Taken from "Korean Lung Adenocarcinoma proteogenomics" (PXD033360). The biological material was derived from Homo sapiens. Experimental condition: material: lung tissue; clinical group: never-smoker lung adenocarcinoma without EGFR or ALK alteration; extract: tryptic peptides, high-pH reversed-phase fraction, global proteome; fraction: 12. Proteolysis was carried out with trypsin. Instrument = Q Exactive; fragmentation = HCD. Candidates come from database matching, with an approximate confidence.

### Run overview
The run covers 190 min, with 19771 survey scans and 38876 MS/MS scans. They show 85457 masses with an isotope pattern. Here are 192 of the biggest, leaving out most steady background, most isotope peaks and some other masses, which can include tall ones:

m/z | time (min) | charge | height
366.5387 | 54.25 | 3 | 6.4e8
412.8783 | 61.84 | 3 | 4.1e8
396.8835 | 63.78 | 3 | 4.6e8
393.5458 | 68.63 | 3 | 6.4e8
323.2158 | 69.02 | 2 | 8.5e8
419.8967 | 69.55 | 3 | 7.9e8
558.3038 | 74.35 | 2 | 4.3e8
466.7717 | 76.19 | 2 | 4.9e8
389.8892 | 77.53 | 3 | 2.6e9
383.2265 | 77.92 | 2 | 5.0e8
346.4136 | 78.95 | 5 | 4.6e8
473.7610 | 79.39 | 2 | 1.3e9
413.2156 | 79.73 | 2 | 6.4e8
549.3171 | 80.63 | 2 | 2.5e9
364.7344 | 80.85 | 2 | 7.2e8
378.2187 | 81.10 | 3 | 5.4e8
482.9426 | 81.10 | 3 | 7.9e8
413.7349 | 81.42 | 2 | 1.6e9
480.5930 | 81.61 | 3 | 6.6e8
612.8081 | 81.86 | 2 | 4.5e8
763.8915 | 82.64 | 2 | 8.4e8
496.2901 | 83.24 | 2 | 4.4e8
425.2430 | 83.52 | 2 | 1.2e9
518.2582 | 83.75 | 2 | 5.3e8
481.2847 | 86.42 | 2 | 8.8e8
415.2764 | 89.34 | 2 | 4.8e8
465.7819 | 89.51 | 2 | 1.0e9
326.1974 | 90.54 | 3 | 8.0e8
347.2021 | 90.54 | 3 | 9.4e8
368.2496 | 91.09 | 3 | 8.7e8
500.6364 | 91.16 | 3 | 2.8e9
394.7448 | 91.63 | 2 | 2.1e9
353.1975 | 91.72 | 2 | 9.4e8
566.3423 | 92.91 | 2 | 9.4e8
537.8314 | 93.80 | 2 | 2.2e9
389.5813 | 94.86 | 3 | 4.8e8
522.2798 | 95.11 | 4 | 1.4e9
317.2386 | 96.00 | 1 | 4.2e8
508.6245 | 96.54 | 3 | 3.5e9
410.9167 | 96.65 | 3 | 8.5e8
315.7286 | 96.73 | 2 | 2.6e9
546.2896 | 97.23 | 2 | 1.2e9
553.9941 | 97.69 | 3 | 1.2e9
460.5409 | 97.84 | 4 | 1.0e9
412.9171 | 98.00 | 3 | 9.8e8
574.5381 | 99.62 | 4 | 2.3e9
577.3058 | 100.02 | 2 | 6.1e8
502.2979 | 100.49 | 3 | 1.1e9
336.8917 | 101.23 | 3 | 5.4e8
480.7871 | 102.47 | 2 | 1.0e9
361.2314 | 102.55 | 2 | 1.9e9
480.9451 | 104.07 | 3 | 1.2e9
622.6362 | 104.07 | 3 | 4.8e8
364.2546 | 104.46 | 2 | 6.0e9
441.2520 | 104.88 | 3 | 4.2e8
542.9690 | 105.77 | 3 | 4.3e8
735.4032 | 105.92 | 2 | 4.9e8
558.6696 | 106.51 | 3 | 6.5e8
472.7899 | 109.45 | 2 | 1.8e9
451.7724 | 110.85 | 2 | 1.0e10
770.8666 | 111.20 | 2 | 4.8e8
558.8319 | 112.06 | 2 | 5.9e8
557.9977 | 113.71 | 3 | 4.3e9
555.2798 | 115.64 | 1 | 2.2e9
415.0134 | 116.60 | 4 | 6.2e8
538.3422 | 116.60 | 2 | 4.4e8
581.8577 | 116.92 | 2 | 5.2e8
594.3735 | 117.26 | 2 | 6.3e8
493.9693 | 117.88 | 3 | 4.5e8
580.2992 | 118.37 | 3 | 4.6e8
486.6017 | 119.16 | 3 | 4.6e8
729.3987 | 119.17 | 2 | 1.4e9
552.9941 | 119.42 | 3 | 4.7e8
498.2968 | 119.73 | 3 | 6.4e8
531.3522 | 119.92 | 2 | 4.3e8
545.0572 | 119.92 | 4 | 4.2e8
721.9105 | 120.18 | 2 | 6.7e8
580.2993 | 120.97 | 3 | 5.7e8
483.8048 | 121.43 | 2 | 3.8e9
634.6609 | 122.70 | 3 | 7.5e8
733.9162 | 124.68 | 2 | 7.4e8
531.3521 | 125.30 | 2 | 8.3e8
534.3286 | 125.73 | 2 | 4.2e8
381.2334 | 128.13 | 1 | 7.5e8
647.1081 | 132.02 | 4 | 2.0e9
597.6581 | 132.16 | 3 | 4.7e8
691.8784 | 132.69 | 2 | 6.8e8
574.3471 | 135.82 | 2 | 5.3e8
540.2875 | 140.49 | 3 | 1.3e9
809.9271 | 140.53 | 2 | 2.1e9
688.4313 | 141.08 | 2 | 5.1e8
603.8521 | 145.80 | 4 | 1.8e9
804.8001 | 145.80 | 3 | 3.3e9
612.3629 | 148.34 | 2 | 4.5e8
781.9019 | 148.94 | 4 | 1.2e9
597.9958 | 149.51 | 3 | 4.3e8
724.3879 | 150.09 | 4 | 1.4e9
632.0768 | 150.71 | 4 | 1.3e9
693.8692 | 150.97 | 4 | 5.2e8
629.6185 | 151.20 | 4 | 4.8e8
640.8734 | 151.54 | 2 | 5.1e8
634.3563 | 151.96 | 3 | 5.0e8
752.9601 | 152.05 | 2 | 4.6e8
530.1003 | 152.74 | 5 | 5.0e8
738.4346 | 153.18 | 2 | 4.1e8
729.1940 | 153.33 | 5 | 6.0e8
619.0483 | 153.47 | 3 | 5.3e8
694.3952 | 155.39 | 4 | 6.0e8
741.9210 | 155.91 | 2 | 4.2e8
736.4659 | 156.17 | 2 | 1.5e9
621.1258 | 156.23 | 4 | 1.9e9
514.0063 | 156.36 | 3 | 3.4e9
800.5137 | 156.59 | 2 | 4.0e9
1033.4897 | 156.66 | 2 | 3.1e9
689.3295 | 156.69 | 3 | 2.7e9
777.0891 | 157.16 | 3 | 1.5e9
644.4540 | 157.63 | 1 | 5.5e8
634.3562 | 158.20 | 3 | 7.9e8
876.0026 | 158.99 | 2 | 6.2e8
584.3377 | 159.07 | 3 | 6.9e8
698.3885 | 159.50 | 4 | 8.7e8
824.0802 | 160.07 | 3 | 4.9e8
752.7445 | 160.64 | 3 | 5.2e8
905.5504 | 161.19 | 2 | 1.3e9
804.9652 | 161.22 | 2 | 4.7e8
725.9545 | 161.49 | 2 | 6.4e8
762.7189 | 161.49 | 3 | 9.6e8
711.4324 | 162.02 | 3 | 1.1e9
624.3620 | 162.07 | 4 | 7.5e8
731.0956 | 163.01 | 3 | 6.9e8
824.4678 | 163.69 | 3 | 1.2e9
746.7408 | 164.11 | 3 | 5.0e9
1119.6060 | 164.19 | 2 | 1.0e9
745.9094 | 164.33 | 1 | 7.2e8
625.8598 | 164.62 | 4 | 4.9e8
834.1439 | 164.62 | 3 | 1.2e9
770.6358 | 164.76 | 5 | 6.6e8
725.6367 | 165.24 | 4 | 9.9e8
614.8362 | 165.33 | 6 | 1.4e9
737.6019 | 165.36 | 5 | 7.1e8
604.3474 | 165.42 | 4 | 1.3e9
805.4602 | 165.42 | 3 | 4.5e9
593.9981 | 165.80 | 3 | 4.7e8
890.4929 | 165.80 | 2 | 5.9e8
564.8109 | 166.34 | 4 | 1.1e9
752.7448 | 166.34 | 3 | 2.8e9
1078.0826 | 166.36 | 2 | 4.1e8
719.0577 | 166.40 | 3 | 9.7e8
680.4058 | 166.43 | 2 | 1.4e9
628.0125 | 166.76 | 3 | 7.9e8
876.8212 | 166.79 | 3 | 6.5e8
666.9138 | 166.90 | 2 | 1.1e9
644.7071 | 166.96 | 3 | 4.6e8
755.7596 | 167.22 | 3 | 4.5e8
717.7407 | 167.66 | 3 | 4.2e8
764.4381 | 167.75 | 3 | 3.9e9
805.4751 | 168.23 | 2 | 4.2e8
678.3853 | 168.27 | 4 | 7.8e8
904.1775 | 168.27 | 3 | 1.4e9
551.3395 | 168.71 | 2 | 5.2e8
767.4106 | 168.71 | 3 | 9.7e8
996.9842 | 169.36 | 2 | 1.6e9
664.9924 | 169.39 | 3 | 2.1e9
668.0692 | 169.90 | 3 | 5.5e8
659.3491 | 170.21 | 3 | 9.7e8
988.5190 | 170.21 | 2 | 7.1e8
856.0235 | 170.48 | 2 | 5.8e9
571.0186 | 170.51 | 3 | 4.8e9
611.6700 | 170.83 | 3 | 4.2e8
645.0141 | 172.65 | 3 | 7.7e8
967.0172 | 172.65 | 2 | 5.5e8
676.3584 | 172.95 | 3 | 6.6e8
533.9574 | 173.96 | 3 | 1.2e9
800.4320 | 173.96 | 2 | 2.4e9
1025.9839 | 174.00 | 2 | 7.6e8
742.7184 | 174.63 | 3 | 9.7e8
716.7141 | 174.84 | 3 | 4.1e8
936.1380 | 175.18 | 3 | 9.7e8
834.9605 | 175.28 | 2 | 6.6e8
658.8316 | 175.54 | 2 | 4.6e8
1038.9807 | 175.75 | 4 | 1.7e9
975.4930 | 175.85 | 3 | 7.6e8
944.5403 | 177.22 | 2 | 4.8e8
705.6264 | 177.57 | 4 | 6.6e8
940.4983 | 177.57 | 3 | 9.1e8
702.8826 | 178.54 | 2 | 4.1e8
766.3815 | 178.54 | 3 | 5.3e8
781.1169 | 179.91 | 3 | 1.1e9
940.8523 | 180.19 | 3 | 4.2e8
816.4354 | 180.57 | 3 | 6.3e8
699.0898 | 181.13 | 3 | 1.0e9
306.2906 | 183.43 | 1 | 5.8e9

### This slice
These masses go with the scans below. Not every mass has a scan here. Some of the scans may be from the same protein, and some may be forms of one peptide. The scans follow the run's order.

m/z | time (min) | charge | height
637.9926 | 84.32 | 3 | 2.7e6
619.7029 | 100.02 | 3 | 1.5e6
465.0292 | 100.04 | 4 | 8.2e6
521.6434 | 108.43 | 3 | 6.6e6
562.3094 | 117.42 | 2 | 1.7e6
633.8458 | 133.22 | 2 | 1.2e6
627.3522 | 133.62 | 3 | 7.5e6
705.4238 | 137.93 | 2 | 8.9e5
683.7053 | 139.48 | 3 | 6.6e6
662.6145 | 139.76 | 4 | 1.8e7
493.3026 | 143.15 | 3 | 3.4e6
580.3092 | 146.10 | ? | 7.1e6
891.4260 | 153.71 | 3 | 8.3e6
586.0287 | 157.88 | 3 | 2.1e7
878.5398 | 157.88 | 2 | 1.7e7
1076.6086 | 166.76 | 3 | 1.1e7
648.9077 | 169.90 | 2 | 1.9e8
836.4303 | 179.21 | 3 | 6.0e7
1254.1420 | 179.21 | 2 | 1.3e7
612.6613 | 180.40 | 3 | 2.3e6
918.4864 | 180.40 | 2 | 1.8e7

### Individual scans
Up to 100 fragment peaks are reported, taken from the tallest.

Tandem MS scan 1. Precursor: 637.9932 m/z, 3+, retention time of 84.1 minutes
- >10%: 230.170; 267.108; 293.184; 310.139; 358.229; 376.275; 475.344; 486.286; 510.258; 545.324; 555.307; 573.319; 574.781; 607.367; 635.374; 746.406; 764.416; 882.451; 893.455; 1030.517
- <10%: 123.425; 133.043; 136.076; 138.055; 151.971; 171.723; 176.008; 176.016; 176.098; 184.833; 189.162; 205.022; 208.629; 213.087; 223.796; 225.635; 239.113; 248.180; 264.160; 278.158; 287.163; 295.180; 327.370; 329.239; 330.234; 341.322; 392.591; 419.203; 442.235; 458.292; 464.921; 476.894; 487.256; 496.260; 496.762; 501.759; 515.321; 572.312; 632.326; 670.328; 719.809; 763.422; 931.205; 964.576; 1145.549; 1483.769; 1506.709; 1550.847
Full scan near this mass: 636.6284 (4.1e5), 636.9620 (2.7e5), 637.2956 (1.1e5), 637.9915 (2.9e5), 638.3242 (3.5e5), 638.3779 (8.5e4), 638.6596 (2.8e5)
Explained peaks: y(1) = 376.275; y(2) = 475.344; y(3) = 635.374; y(4) = 764.416; y(5) = 893.455; y(6) = 1030.517; y(7) = 1145.549; y(9) 2+ = 670.328; b(1) = 358.229; b(2) = 486.286; b(3) = 573.319; b(6) = 882.451; b(7) 2+ = 510.258; b(8) 2+ = 574.781; y(4)-H2O = 746.406; b(3)-H2O = 555.307; a(1) = 330.234; a(2) = 458.292; a(3) = 545.324; int. PD = 213.087; int. HE-CO = 239.113; int. HE = 267.108; int. PPD = 310.139; imm. C(cam) = 133.043; whole tag = 230.170
ID: [TMT6plex]-QQSPPDHEEC[Carbamidomethyl]VK[TMT6plex]
Assignment confidence: very strong

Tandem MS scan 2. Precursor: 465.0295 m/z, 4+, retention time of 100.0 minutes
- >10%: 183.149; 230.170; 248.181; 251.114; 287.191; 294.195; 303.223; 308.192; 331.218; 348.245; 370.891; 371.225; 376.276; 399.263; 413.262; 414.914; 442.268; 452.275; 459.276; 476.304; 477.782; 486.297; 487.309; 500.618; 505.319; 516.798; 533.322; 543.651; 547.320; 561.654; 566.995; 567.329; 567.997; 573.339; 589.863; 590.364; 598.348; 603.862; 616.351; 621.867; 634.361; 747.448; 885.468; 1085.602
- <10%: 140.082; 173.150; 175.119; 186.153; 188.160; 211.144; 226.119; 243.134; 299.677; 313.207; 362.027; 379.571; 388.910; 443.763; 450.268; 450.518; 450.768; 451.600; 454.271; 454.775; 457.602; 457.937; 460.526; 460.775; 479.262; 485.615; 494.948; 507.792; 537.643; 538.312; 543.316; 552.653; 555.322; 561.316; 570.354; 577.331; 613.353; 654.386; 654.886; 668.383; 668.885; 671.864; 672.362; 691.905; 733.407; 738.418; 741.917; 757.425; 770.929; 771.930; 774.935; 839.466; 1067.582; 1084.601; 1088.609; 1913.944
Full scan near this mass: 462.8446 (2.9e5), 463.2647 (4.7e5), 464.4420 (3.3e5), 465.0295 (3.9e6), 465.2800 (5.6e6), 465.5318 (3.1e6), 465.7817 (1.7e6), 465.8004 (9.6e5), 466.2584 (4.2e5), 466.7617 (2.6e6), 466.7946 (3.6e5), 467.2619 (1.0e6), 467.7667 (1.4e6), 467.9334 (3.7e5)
Explained peaks: y(1) = 376.276; y(2) = 505.319; y(3) = 634.361; y(4) = 747.448; y(5) 2+ = 452.275; y(6) 2+ = 516.798; y(7) 2+ = 573.339; y(8) 2+ = 621.867; y(8) 3+ = 414.914; b(1) = 331.218; b(2) = 459.276; b(3) 2+ = 308.192; b(5) 2+ = 413.262; b(6) 2+ = 477.782; b(7) 3+ = 370.891; b(9) 3+ = 451.600; y(2)-H2O = 487.309; y(3)-H2O = 616.351; y(5)-NH3 2+ = 443.763; y(6)-H2O 2+ = 507.792; y(8)-NH3 2+ = 613.353; b(3)-NH3 = 598.348; b(3)-NH3 2+ = 299.677; b(7)-NH3 2+ = 547.320; b(8)-NH3 2+ = 603.862; b(9)-NH3 2+ = 668.383; a(1) = 303.223; precursor-H2O 4+ = 460.526; precursor-NH3 4+ = 460.775; int. PL-CO = 183.149; int. PL = 211.144; int. LE = 243.134; int. PLERLE = 738.418; whole tag = 230.170; b(7) 3+ isotope = 371.225; b(9)-NH3 2+ isotope = 668.885
ID: [TMT6plex]-TQRPLERLEEK[TMT6plex]
Assignment confidence: very strong

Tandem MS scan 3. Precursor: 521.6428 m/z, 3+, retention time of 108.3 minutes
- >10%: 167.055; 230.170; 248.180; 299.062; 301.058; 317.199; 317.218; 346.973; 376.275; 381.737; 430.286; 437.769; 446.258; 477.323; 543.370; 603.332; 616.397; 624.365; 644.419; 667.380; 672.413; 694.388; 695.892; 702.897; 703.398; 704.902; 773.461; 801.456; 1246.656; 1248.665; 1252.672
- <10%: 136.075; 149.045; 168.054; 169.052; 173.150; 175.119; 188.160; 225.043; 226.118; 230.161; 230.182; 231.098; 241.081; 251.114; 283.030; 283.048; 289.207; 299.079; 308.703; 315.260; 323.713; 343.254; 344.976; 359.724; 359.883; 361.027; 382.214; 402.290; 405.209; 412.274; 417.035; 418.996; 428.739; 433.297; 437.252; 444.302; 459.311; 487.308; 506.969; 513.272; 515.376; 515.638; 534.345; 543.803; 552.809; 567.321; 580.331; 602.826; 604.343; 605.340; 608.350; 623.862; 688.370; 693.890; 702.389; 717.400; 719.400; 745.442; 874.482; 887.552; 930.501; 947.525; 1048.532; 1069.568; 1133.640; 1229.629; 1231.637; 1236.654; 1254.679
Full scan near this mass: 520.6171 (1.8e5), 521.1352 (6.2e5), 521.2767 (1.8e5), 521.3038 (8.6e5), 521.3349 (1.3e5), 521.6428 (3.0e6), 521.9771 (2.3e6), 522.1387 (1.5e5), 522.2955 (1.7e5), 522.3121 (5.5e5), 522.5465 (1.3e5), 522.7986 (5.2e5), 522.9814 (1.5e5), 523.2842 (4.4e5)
Explained peaks: y(1) = 376.275; y(2) = 477.323; y(3) 2+ = 317.218; y(4) 2+ = 381.737; y(5) 2+ = 446.258; y(7) = 1133.640; y(7) 2+ = 567.321; y(8) 2+ = 623.862; b(1) = 317.199; b(2) = 430.286; b(3) = 543.370; b(4) = 672.413; b(5) = 801.456; b(6) = 930.501; b(7) 2+ = 543.803; y(2)-H2O = 459.311; y(2)-H2O 2+ = 230.161; y(3)-NH3 = 616.397; y(3)-NH3 2+ = 308.703; y(4)-NH3 = 745.442; y(5)-NH3 = 874.482; y(5)-H2O 2+ = 437.252; b(2)-H2O = 412.274; b(7)-NH3 = 1069.568; a(1) = 289.207; a(2) = 402.290; a(3) = 515.376; a(4) = 644.419; a(5) = 773.461; precursor-H2O 3+ = 515.638; whole tag = 230.170; y(8) 2+ isotope = 624.365
ID: [TMT6plex]-SLLEEERTK[TMT6plex]
Assignment confidence: very strong

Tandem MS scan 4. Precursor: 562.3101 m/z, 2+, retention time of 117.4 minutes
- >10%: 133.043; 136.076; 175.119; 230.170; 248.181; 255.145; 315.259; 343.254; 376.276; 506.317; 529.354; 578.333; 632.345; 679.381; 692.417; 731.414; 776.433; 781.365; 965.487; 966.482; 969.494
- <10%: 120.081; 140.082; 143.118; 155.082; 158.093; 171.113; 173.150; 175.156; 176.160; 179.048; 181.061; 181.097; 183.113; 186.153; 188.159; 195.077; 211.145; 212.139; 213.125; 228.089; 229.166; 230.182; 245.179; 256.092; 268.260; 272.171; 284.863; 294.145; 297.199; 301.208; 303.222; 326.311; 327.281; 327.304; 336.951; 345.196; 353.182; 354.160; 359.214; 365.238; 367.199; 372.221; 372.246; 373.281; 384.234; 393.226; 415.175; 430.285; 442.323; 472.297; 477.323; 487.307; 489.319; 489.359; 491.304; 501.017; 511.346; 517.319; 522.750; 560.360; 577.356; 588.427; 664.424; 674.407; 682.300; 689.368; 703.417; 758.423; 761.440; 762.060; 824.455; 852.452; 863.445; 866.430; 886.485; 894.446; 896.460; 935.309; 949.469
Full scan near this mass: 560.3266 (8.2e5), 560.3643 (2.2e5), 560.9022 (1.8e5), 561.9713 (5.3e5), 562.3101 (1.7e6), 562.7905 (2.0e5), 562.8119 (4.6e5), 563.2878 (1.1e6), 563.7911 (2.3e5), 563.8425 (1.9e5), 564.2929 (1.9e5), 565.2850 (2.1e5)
Explained peaks: y(1) = 175.119; y(2) = 272.171; y(5) = 682.300; y(6) = 781.365; b(1) = 343.254; b(2) = 442.323; b(3) = 529.354; b(4) = 692.417; b(5) = 852.452; y(1)-NH3 = 158.093; y(2)-NH3 = 255.145; y(3)-NH3 = 415.175; b(3)-H2O = 511.346; b(4)-H2O = 674.407; a(1) = 315.259; a(4) = 664.424; a(5) = 824.455; imm. C(cam) = 133.043; imm. Y = 136.076; whole tag = 230.170
ID: [TMT6plex]-LVSYC[Carbamidomethyl]PR
Assignment confidence: very strong

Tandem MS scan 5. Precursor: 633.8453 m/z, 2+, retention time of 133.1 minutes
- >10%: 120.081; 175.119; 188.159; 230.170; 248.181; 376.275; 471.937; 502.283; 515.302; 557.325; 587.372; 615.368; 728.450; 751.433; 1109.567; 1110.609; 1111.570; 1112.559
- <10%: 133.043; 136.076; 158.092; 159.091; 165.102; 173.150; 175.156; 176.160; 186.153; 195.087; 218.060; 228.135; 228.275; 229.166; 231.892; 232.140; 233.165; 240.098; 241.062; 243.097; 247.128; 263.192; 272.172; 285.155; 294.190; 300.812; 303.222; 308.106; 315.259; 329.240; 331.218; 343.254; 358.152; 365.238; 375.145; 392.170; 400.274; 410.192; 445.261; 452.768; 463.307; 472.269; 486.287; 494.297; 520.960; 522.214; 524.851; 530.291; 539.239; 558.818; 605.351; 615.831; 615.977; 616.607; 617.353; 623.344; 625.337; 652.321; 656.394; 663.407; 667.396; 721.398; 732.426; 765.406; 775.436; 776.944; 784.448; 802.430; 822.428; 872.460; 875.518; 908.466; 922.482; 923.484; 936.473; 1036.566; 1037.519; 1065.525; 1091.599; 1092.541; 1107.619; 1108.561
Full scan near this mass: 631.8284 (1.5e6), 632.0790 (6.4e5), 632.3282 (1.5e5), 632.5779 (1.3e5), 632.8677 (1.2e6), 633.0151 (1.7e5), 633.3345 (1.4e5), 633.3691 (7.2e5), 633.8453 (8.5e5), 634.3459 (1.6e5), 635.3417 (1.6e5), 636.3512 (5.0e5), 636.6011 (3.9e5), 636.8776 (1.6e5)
Explained peaks: y(1) = 175.119; y(2) = 232.140; y(3) = 392.170; y(4) = 539.239; y(5) = 652.321; y(6) = 765.406; y(7) = 822.428; y(8) = 936.473; b(1) = 331.218; b(2) = 445.261; b(3) = 502.283; b(4) = 615.368; b(5) = 728.450; b(6) = 875.518; y(1)-NH3 = 158.092; y(3)-NH3 = 375.145; y(4)-NH3 = 522.214; a(1) = 303.222; a(4) = 587.372; precursor-NH3 2+ = 625.337; int. NGI = 285.155; imm. F = 120.081; imm. C(cam) = 133.043; whole tag = 230.170
ID: [TMT6plex]-TNGILFC[Carbamidomethyl]GR
Assignment confidence: very strong

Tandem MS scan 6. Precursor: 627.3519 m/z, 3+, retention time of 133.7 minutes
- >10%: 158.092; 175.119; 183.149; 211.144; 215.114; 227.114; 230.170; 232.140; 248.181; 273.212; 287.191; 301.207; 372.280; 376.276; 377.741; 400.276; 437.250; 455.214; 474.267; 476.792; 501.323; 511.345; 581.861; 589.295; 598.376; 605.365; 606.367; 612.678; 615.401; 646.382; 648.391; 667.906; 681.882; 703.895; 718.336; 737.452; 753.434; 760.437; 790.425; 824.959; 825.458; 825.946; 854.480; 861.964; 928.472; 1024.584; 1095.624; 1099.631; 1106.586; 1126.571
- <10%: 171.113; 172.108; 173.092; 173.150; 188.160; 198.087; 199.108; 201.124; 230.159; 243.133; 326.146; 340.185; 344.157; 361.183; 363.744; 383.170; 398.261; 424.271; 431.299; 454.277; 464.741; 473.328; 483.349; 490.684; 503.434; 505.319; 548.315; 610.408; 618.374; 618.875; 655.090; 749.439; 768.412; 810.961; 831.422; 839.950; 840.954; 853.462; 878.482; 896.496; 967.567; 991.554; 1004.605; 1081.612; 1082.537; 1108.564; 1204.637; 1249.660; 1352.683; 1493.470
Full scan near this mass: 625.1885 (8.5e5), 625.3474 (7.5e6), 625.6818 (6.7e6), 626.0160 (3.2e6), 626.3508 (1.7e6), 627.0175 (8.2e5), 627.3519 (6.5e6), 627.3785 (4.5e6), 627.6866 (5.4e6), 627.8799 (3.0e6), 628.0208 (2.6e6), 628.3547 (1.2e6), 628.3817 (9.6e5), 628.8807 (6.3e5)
Explained peaks: y(1) = 175.119; y(2) = 232.140; y(3) = 361.183; y(4) = 474.267; y(5) = 589.295; y(6) = 718.336; y(7) = 831.422; y(8) = 928.472; y(8) 2+ = 464.741; y(10) = 1126.571; y(14) 2+ = 790.425; b(1) = 301.207; b(2) = 398.261; b(3) = 511.345; b(4) = 598.376; b(5) 2+ = 377.741; b(7) 2+ = 476.792; b(9) 2+ = 581.861; b(10) 2+ = 646.382; b(11) 2+ = 703.895; b(12) 2+ = 760.437; b(13) 2+ = 824.959; b(14) 2+ = 853.462; y(1)-NH3 = 158.092; y(2)-NH3 = 215.114; y(3)-NH3 = 344.157; y(10)-H2O = 1108.564; y(12)-NH3 = 1352.683; b(5)-NH3 = 737.452; a(1) = 273.212; a(3) = 483.349; int. PT-CO = 171.113; int. PL-CO = 183.149; int. PT = 199.108; int. LS = 201.124; int. PL = 211.144; int. LE = 243.133; int. PLE = 340.185; int. PLSR = 454.277; int. PLED = 455.214; whole tag = 230.170; b(13) 2+ isotope = 825.458
ID: [TMT6plex]-APLSRPTPLEDLEGR
Assignment confidence: very strong

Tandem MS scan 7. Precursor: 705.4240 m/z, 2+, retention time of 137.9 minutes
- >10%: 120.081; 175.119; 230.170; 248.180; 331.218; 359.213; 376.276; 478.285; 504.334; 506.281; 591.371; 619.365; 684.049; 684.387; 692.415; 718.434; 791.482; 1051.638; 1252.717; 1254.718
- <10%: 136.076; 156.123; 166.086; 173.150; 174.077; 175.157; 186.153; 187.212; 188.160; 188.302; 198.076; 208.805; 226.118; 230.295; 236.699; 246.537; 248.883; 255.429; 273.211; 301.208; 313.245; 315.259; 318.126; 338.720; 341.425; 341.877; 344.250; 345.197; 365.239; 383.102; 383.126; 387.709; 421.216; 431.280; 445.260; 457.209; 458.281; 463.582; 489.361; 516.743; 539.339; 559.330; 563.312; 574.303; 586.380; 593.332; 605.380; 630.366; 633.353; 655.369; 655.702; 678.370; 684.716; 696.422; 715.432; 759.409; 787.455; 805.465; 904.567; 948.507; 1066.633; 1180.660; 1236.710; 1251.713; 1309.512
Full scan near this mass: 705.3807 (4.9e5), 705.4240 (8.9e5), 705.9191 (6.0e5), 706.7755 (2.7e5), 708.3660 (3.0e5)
Explained peaks: y(1) = 376.276; y(2) = 504.334; y(3) = 605.380; y(4) = 692.415; y(5) = 791.482; y(6) = 904.567; y(7) = 1051.638; b(1) = 359.213; b(2) = 506.281; b(3) = 619.365; b(4) = 718.434; b(5) = 805.465; b(5)-H2O = 787.455; a(1) = 331.218; a(2) = 478.285; a(3) = 591.371; precursor-H2O 2+ = 696.422; imm. F = 120.081; whole tag = 230.170
ID: [TMT6plex]-EFLVSTQK[TMT6plex]
Assignment confidence: very strong

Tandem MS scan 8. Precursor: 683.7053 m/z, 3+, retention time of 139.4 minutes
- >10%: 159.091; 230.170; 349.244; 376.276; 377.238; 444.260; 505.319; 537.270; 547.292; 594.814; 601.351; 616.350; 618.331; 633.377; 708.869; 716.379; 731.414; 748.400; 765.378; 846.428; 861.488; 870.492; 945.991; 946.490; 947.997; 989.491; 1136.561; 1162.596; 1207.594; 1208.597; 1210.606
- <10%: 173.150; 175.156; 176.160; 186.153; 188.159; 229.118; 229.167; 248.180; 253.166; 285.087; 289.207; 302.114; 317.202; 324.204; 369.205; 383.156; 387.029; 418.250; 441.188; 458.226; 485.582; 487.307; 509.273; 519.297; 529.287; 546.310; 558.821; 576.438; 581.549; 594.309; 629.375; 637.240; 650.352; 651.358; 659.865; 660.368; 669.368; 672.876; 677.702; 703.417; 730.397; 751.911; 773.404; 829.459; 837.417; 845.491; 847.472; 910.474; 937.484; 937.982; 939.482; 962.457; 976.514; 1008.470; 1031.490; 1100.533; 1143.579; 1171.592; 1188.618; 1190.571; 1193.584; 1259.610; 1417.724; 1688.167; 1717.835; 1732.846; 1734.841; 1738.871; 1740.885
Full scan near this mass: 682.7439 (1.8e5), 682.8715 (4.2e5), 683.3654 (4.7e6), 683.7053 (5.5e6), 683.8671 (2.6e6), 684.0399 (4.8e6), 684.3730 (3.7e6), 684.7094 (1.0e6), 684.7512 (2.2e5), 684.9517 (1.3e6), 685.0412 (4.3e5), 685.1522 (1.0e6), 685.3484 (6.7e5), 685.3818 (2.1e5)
Explained peaks: y(1) = 376.276; y(2) = 505.319; y(2) 2+ = 253.166; y(3) = 633.377; y(4) = 748.400; y(5) = 861.488; y(6) = 976.514; y(7) = 1162.596; y(10) 2+ = 751.911; b(1) = 317.202; b(2) = 418.250; b(3) = 547.292; b(4) = 618.331; b(5) = 731.414; b(6) 2+ = 444.260; b(8) = 1188.618; b(8) 2+ = 594.814; b(9) 2+ = 651.358; b(10) 2+ = 708.869; b(12) 2+ = 837.417; y(2)-H2O = 487.307; y(3)-NH3 = 616.350; y(4)-H2O = 730.397; b(3)-H2O = 529.287; b(6)-NH3 = 870.492; b(8)-NH3 = 1171.592; a(1) = 289.207; a(3) = 519.297; a(5) = 703.417; precursor-H2O 3+ = 677.702; imm. W = 159.091; whole tag = 230.170
ID: [TMT6plex]-STEALRWDLDQEK[TMT6plex]
Assignment confidence: very strong

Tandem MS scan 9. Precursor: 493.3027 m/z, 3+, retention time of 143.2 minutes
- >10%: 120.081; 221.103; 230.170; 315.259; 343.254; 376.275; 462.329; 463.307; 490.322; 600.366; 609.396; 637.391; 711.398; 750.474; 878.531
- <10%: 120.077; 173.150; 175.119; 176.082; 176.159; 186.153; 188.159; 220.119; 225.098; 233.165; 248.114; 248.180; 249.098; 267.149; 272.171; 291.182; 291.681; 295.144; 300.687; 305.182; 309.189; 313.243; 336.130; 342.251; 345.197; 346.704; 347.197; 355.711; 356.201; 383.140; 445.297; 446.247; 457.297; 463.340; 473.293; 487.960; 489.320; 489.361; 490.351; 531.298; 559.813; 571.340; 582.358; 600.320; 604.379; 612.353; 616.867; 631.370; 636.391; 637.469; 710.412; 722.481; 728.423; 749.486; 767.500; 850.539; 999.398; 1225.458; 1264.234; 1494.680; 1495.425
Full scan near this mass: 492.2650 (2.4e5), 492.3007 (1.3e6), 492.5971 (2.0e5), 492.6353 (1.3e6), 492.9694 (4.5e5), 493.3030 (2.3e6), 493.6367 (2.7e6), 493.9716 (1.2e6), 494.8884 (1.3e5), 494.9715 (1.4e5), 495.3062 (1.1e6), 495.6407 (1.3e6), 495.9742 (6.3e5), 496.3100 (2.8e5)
Explained peaks: y(1) = 376.275; y(2) = 463.307; y(3) = 600.366; y(3) 2+ = 300.687; y(4) = 728.423; b(1) = 343.254; b(2) = 490.322; b(3) = 637.391; b(4) = 750.474; b(5) = 878.531; y(2)-H2O = 445.297; y(3)-H2O = 582.358; y(3)-H2O 2+ = 291.681; y(4)-H2O = 710.412; y(4)-NH3 = 711.398; y(4)-H2O 2+ = 355.711; y(4)-NH3 2+ = 356.201; y(7)-NH3 2+ = 559.813; a(1) = 315.259; a(2) = 462.329; a(3) = 609.396; a(4) = 722.481; a(5) = 850.539; int. HS = 225.098; int. FF-CO = 267.149; int. FF = 295.144; imm. F = 120.081; whole tag = 230.170
ID: [TMT6plex]-LFFIQHSK[TMT6plex]
Assignment confidence: very strong

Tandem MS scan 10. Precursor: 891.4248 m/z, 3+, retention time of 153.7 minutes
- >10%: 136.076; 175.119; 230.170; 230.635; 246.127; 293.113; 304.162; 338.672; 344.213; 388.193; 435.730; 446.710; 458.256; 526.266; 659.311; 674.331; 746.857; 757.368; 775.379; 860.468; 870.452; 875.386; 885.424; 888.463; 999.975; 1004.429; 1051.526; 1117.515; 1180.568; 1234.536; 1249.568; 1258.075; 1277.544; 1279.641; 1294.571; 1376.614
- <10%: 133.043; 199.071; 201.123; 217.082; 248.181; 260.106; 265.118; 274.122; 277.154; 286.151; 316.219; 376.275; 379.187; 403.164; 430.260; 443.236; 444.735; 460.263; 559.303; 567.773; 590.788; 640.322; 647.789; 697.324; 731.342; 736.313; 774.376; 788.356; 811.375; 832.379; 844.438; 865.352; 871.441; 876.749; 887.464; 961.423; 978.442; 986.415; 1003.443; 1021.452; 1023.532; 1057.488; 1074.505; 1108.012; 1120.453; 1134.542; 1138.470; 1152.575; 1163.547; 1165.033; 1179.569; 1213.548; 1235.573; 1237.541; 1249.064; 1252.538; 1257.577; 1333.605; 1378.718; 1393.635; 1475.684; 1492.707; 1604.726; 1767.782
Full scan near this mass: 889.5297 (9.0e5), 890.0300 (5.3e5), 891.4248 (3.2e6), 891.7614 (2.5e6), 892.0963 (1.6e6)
Explained peaks: y(1) = 175.119; y(2) = 304.162; y(3) = 460.263; y(3) 2+ = 230.635; y(5) 2+ = 338.672; y(7) 2+ = 446.710; y(8) = 1021.452; y(9) = 1134.542; y(9) 2+ = 567.773; y(10) = 1294.571; y(10) 2+ = 647.789; y(11) = 1393.635; y(11) 2+ = 697.324; y(12) = 1492.707; y(12) 2+ = 746.857; y(13) 2+ = 811.375; y(16) 2+ = 999.975; y(17) 2+ = 1057.488; y(18) 2+ = 1108.012; y(19) 2+ = 1165.033; b(1) = 344.213; b(2) = 458.256; b(3) = 559.303; b(4) = 674.331; b(5) = 775.379; b(6) = 888.463; b(7) = 1051.526; b(8) = 1180.568; b(9) = 1279.641; b(10) = 1378.718; y(2)-H2O = 286.151; y(3)-NH3 = 443.236; y(5)-NH3 = 659.311; y(6)-NH3 = 788.356; y(7)-NH3 = 875.386; y(8)-H2O = 1003.443; y(8)-NH3 = 1004.429; y(9)-NH3 = 1117.515; y(10)-NH3 = 1277.544; y(11)-NH3 = 1376.614; y(12)-NH3 = 1475.684; y(13)-NH3 = 1604.726; y(14)-NH3 = 1767.782; b(5)-H2O = 757.368; b(6)-H2O = 870.452; b(6)-NH3 = 871.441; b(8)-NH3 = 1163.547; a(1) = 316.219; a(2) = 430.260; a(6) = 860.468; a(7) = 1023.532; a(8) = 1152.575; precursor-H2O 3+ = 885.424; int. TD-H2O = 199.071; int. TD = 217.082; int. C[Carbamidomethyl]L-CO = 246.127; int. VC[Carbamidomethyl] = 260.106; int. YE-CO = 265.118; int. C[Carbamidomethyl]L = 274.122; int. LY = 277.154; int. YE = 293.113; int. C[Carbamidomethyl]LE = 403.164; imm. C(cam) = 133.043; imm. Y = 136.076; whole tag = 230.170
ID: [TMT6plex]-NNTDTLYEVVC[Carbamidomethyl]LESESERER
Assignment confidence: very strong

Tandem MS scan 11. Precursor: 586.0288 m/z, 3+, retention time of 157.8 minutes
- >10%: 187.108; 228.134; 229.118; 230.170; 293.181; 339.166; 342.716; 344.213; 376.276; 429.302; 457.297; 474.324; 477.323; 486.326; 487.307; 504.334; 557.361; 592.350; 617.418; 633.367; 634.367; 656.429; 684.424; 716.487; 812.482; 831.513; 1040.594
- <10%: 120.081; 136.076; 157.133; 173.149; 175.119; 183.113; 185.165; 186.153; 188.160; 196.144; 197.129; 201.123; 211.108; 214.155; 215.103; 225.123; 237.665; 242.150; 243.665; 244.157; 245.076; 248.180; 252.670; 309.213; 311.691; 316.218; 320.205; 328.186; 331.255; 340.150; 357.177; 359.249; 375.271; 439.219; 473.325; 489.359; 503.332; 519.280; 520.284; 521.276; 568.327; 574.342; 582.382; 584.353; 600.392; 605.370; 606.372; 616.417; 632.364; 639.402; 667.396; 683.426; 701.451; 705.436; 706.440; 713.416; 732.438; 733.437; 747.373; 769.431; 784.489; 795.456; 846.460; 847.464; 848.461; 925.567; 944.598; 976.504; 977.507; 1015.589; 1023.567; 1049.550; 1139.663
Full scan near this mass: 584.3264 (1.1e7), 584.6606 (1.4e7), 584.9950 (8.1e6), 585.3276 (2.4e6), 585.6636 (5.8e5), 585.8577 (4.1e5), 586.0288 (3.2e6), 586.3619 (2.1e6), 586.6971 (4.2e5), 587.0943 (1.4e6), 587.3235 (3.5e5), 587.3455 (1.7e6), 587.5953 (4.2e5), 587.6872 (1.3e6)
Explained peaks: y(1) = 376.276; y(2) = 504.334; y(2) 2+ = 252.670; y(3) = 617.418; y(3) 2+ = 309.213; y(4) = 716.487; y(5) = 831.513; y(6) = 944.598; b(1) = 344.213; b(2) = 457.297; b(4) = 684.424; b(5) = 812.482; b(6) = 925.567; b(7) = 1040.594; b(8) = 1139.663; y(1)-NH3 = 359.249; y(2)-H2O = 486.326; y(2)-NH3 = 487.307; y(2)-NH3 2+ = 244.157; y(3)-NH3 = 600.392; b(3)-NH3 = 568.327; b(4)-NH3 = 667.396; b(5)-NH3 = 795.456; b(7)-NH3 = 1023.567; a(1) = 316.218; a(2) = 429.302; a(3) = 557.361; a(4) = 656.429; a(5) = 784.489; int. DV-CO = 187.108; int. ID-CO = 201.123; int. LQ-CO = 214.155; int. DV = 215.103; int. QV = 228.134; int. ID = 229.118; int. LQ = 242.150; int. IDV = 328.186; int. QID = 357.177; whole tag = 230.170
ID: [TMT6plex]-NLQVQIDVLQK[TMT6plex]
Assignment confidence: very strong

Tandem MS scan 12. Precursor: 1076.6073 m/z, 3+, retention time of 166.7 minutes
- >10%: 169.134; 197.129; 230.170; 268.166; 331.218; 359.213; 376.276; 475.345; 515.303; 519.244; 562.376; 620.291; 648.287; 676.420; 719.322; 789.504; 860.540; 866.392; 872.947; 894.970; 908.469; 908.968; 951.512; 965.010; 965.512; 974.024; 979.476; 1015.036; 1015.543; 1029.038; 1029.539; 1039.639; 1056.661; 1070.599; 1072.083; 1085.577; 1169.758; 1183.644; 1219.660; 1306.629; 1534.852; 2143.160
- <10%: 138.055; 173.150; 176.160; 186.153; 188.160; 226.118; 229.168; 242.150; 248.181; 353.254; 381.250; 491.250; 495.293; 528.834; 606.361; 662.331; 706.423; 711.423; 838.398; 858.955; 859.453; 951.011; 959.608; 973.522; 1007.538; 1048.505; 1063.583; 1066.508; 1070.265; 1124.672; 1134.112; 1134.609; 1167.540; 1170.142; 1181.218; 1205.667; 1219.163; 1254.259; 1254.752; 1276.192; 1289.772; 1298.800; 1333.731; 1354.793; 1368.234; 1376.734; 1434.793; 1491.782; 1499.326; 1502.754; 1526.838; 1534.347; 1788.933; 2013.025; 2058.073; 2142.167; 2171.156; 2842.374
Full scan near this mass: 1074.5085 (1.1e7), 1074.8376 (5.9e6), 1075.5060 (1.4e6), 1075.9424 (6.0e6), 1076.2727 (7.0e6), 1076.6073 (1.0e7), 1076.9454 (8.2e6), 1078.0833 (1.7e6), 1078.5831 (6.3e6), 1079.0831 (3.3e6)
Explained peaks: y(1) = 376.276; y(2) = 475.345; y(3) = 562.376; y(4) = 676.420; y(5) = 789.504; y(6) = 860.540; y(7) = 959.608; y(8) = 1056.661; y(8) 2+ = 528.834; y(22) 2+ = 1254.259; y(23) 2+ = 1289.772; b(1) = 359.213; b(2) = 519.244; b(3) = 648.287; b(4) = 719.322; b(5) = 866.392; b(6) = 979.476; b(7) = 1066.508; b(9) 2+ = 662.331; b(14) 2+ = 872.947; b(15) 2+ = 908.469; b(16) 2+ = 965.010; b(17) 2+ = 1029.038; b(18) 2+ = 1085.577; b(19) 2+ = 1134.112; b(20) 2+ = 1183.644; b(21) 2+ = 1219.163; y(8)-NH3 = 1039.639; b(7)-H2O = 1048.505; b(9)-NH3 = 1306.629; b(11)-NH3 = 1502.754; a(1) = 331.218; a(2) = 491.250; a(3) = 620.291; a(5) = 838.398; precursor-NH3 3+ = 1070.265; int. PV-CO = 169.134; int. PV = 197.129; int. GPA = 226.118; int. LQ = 242.150; int. PVA = 268.166; int. LPVA = 381.250; int. PVALN = 495.293; whole tag = 230.170; b(15) 2+ isotope = 908.968; b(16) 2+ isotope = 965.512; b(17) 2+ isotope = 1029.539; precursor-NH3 3+ isotope = 1070.599; b(19) 2+ isotope = 1134.609; b(21) 2+ isotope = 1219.660; y(22) 2+ isotope = 1254.752
ID: [TMT6plex]-EC[Carbamidomethyl]EAFLSTRPVGPAALQLPVALNSVK[TMT6plex] with an M+2 precursor
Assignment confidence: moderate
Close rivals: [TMT6plex]-EC[Carbamidomethyl]EAFLSTRPVGPAALQ[Deamidated]LPVALNSVK[TMT6plex] with an M+1 precursor - very weak
The extra dalton could be deamidation or an isotope peak.

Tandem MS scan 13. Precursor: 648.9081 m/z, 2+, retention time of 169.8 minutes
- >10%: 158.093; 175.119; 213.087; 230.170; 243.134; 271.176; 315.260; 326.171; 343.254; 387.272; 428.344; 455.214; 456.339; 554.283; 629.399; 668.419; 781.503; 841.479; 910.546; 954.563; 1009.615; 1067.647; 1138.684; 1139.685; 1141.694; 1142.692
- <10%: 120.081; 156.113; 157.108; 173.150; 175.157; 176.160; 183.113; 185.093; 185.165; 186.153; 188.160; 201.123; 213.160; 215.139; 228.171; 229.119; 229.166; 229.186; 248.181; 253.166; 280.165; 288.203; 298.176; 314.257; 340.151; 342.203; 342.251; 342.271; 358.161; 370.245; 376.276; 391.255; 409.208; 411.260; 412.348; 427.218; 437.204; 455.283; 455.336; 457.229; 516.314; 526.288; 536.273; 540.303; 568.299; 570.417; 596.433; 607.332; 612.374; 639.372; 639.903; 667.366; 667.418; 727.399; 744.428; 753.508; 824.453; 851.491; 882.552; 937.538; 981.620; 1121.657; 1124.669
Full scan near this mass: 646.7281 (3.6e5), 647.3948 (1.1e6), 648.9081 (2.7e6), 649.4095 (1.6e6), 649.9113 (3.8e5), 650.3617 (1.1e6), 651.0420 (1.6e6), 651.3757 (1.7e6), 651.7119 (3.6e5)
Explained peaks: y(1) = 175.119; y(2) = 288.203; y(3) = 387.272; y(4) = 516.314; y(5) = 629.399; y(6) = 744.428; y(7) = 841.479; y(8) = 954.563; b(1) = 343.254; b(2) = 456.339; b(4) = 668.419; b(5) = 781.503; b(6) = 910.546; b(7) = 1009.615; y(1)-H2O = 157.108; y(1)-NH3 = 158.093; y(2)-NH3 = 271.176; y(3)-NH3 = 370.245; y(5)-NH3 = 612.374; y(6)-NH3 = 727.399; y(7)-NH3 = 824.453; y(8)-NH3 = 937.538; a(1) = 315.260; a(2) = 428.344; a(5) = 753.508; a(6) = 882.552; a(7) = 981.620; precursor-H2O 2+ = 639.903; int. PD-CO = 185.093; int. VL-CO = 185.165; int. DL-CO = 201.123; int. PD = 213.087; int. VL = 213.160; int. LE-CO = 215.139; int. DL = 229.119; int. LE = 243.134; int. LPD = 326.171; int. DLE-H2O = 340.151; int. LEV = 342.203; int. DLE = 358.161; int. PDLE = 455.214; int. LEVL = 455.283; int. DLEV = 457.229; int. PDLEV = 554.283; int. PDLEVL = 667.366; whole tag = 230.170
ID: [TMT6plex]-LLPDLEVLR
Assignment confidence: very strong

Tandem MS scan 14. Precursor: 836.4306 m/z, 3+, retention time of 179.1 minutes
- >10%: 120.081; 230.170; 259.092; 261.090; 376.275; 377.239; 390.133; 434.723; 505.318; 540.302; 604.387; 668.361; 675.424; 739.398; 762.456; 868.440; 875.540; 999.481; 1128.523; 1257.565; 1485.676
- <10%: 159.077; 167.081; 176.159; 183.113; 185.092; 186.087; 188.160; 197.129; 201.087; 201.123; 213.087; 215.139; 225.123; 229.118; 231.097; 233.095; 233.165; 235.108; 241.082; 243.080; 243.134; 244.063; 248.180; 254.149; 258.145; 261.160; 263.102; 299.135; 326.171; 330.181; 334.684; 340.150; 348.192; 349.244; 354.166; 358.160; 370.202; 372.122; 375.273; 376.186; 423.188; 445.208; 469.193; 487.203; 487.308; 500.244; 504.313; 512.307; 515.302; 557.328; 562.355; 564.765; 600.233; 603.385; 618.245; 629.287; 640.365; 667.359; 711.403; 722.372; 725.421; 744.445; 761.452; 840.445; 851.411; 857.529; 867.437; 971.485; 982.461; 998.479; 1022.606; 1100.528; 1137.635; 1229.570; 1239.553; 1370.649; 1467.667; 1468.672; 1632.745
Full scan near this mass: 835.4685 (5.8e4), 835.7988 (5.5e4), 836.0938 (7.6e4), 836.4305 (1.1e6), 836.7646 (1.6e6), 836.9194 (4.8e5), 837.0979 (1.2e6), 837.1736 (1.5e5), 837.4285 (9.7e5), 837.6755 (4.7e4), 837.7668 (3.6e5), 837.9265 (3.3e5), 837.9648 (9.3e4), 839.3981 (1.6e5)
Explained peaks: y(1) = 376.275; y(2) = 505.318; y(3) = 604.387; y(4) = 675.424; y(5) = 762.456; y(6) = 875.540; y(7) = 1022.606; y(8) = 1137.635; b(1) = 377.239; b(2) = 540.302; b(3) = 668.361; b(4) = 739.398; b(5) = 868.440; b(6) = 999.481; b(7) = 1128.523; b(8) = 1257.565; b(9) = 1370.649; b(10) = 1485.676; b(11) = 1632.745; y(2)-H2O = 487.308; y(5)-H2O = 744.445; y(6)-H2O = 857.529; b(4)-NH3 = 722.372; b(5)-NH3 = 851.411; b(6)-NH3 = 982.461; b(8)-H2O = 1239.553; b(10)-H2O = 1467.667; a(1) = 349.244; a(2) = 512.307; a(3) = 640.365; a(4) = 711.403; a(5) = 840.445; a(6) = 971.485; a(7) = 1100.528; a(8) = 1229.570; int. SA = 159.077; int. IS-H2O = 183.113; int. AE = 201.087; int. IS = 201.123; int. EL-CO = 215.139; int. EL-H2O = 225.123; int. LD = 229.118; int. EE-CO = 231.097; int. EM-CO = 233.095; int. FI-CO = 233.165; int. DF-CO = 235.108; int. EE-H2O = 241.082; int. EM-H2O = 243.080; int. EL = 243.134; int. SAV = 258.145; int. EE = 259.092; int. EM = 261.090; int. FI = 261.160; int. DF = 263.102; int. FIS-H2O = 330.181; int. ELD-H2O = 340.150; int. FIS = 348.192; int. ELD = 358.160; int. EME-H2O = 372.122; int. LDF = 376.186; int. EME = 390.133; int. EELD = 487.203; imm. F = 120.081; whole tag = 230.170; b(10)-H2O isotope = 1468.672
ID: [TMT6plex]-FYQAEMEELDFISAVEK[TMT6plex]
Assignment confidence: very strong

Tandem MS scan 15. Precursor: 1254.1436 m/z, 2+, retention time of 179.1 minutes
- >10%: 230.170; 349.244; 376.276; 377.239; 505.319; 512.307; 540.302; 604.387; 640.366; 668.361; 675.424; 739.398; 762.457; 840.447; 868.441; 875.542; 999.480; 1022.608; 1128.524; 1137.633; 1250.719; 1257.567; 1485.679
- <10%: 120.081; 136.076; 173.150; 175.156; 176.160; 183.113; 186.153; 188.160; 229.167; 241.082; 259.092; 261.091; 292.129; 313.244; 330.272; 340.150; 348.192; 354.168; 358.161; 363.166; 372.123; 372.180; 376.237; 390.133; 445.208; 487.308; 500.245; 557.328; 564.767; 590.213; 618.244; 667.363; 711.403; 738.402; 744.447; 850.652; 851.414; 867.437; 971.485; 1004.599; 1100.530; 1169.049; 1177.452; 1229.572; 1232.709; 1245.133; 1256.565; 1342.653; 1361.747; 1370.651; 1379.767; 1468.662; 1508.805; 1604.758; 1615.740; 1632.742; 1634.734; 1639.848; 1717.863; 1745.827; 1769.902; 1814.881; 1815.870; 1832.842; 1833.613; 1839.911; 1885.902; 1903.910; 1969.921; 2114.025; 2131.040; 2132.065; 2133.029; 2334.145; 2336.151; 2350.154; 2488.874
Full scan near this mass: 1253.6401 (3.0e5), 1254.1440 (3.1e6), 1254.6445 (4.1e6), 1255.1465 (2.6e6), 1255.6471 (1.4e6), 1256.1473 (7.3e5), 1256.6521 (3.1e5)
Same neutral mass as scan 14, at another charge and at about the same time. Shared peaks include scan 14's y(1), y(2), y(3), y(4), y(5), y(6), y(7) and y(8).
Explained peaks: y(1) = 376.276; y(2) = 505.319; y(3) = 604.387; y(4) = 675.424; y(5) = 762.457; y(6) = 875.542; y(7) = 1022.608; y(8) = 1137.633; y(9) = 1250.719; y(10) = 1379.767; y(11) = 1508.805; y(12) = 1639.848; y(14) = 1839.911; y(16) = 2131.040; b(1) = 377.239; b(2) = 540.302; b(3) = 668.361; b(4) = 739.398; b(5) = 868.441; b(6) = 999.480; b(7) = 1128.524; b(8) = 1257.567; b(9) = 1370.651; b(10) = 1485.679; b(11) = 1632.742; b(12) = 1745.827; b(14) = 1903.910; y(2)-H2O = 487.308; y(5)-H2O = 744.447; y(7)-H2O = 1004.599; y(9)-H2O = 1232.709; y(10)-H2O = 1361.747; b(5)-NH3 = 851.414; b(10)-NH3 = 1468.662; b(14)-H2O = 1885.902; a(1) = 349.244; a(2) = 512.307; a(3) = 640.366; a(4) = 711.403; a(5) = 840.447; a(6) = 971.485; a(7) = 1100.530; a(8) = 1229.572; a(9) = 1342.653; a(11) = 1604.758; precursor-H2O 2+ = 1245.133; int. EE-H2O = 241.082; int. EE = 259.092; int. EM = 261.091; int. YQ = 292.129; int. ELD-H2O = 340.150; int. FIS = 348.192; int. EEL-H2O = 354.168; int. ELD = 358.161; int. YQA = 363.166; int. EME-H2O = 372.123; int. EEL = 372.180; int. EME = 390.133; imm. F = 120.081; imm. Y = 136.076; whole tag = 230.170
ID: [TMT6plex]-FYQAEMEELDFISAVEK[TMT6plex]
Assignment confidence: very strong

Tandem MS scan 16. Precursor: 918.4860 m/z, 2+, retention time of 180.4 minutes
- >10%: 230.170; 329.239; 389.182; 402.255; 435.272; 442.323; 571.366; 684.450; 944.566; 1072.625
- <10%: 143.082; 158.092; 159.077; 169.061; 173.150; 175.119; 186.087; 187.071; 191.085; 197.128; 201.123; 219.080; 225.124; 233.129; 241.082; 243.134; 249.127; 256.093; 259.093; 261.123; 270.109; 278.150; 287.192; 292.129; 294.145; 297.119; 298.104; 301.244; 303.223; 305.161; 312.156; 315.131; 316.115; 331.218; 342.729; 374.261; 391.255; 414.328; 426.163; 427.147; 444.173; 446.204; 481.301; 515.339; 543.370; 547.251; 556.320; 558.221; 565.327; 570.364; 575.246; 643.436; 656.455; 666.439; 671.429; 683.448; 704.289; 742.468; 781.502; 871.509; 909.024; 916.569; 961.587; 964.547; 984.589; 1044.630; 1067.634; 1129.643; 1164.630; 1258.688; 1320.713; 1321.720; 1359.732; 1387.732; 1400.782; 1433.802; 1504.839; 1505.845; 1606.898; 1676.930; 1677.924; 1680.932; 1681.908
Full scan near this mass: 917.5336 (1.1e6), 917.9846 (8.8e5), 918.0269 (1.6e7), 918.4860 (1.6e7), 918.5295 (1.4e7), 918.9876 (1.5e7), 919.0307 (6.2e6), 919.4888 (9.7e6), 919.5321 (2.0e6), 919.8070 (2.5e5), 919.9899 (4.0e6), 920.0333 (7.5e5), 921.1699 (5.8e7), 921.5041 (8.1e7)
Explained peaks: y(2) = 249.127; b(1) = 329.239; b(2) = 442.323; b(3) = 571.366; b(4) = 684.450; b(5) = 781.502; b(6) = 944.566; b(7) = 1072.625; b(8) = 1129.643; b(9) = 1258.688; b(10) = 1387.732; b(4)-H2O = 666.439; a(1) = 301.244; a(2) = 414.328; a(3) = 543.370; a(4) = 656.455; a(6) = 916.569; a(7) = 1044.630; a(10) = 1359.732; int. QG-CO = 158.092; int. GE-CO = 159.077; int. GE-H2O = 169.061; int. QG = 186.087; int. GE = 187.071; int. SM-CO = 191.085; int. LS = 201.123; int. SM = 219.080; int. LE-H2O = 225.124; int. PY-CO = 233.129; int. EE-H2O = 241.082; int. LE = 243.134; int. EE = 259.093; int. PY = 261.123; int. YQ = 292.129; int. QGE-H2O = 297.119; int. GEE-H2O = 298.104; int. QGE = 315.131; int. GEE = 316.115; int. PYQ = 389.182; int. QGEE = 444.173; int. PYQG = 446.204; int. PYQGE = 575.246; int. PYQGEE = 704.289; whole tag = 230.170
ID: [TMT6plex]-VLELPYQGEELSMV
Assignment confidence: very strong

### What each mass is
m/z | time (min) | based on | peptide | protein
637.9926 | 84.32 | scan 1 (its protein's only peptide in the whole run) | [TMT6plex]-QQSPPDHEEC[Carbamidomethyl]VK[TMT6plex] | ANO1 (rests on one peptide)
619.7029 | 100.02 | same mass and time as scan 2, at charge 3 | [TMT6plex]-TQRPLERLEEK[TMT6plex] | EVPL
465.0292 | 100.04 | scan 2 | [TMT6plex]-TQRPLERLEEK[TMT6plex] | EVPL
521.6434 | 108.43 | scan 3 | [TMT6plex]-SLLEEERTK[TMT6plex] | EVPL
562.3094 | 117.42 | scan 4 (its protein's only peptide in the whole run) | [TMT6plex]-LVSYC[Carbamidomethyl]PR | GGCX (rests on one peptide)
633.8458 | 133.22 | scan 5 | [TMT6plex]-TNGILFC[Carbamidomethyl]GR | SERPINB6
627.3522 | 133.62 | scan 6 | [TMT6plex]-APLSRPTPLEDLEGR | EVPL
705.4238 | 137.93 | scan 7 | [TMT6plex]-EFLVSTQK[TMT6plex] | SERPINB1
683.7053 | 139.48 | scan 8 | [TMT6plex]-STEALRWDLDQEK[TMT6plex] | EVPL
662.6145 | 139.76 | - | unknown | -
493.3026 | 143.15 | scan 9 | [TMT6plex]-LFFIQHSK[TMT6plex] | SERPINB6
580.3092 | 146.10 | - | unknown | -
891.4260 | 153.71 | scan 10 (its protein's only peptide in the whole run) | [TMT6plex]-NNTDTLYEVVC[Carbamidomethyl]LESESERER | RABGAP1 (rests on one peptide)
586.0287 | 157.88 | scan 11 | [TMT6plex]-NLQVQIDVLQK[TMT6plex] | EVPL
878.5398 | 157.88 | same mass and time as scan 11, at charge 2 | [TMT6plex]-NLQVQIDVLQK[TMT6plex] | EVPL
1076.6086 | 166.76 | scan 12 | [TMT6plex]-EC[Carbamidomethyl]EAFLSTRPVGPAALQLPVALNSVK[TMT6plex] with an M+2 precursor (uncertain) | EVPL
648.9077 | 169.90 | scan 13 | [TMT6plex]-LLPDLEVLR | EVPL
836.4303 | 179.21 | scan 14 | [TMT6plex]-FYQAEMEELDFISAVEK[TMT6plex] | SERPINB6
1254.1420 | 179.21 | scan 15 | [TMT6plex]-FYQAEMEELDFISAVEK[TMT6plex] | SERPINB6
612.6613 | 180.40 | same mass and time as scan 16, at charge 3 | [TMT6plex]-VLELPYQGEELSMV | SERPINB1
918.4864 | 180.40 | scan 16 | [TMT6plex]-VLELPYQGEELSMV | SERPINB1

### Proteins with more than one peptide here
- Scans 2, 3, 6, 8, 11, 12 and 13: 7 peptides of Envoplakin (EVPL, Q92817). These scans cover residues 551-565, 589-614, 947-957, 1157-1165, 1234-1242, 1477-1489 and 1501-1511 of its 2033 residues.
- Scans 5, 9, 14 and 15: 3 peptides of Serpin B6 (SERPINB6, P35237). These scans cover residues 113-129 and 356-372 of its 376 residues.
- Scans 7 and 16: 2 peptides of Leukocyte elastase inhibitor (SERPINB1, P30740). These scans cover residues 103-110 and 216-229 of its 379 residues.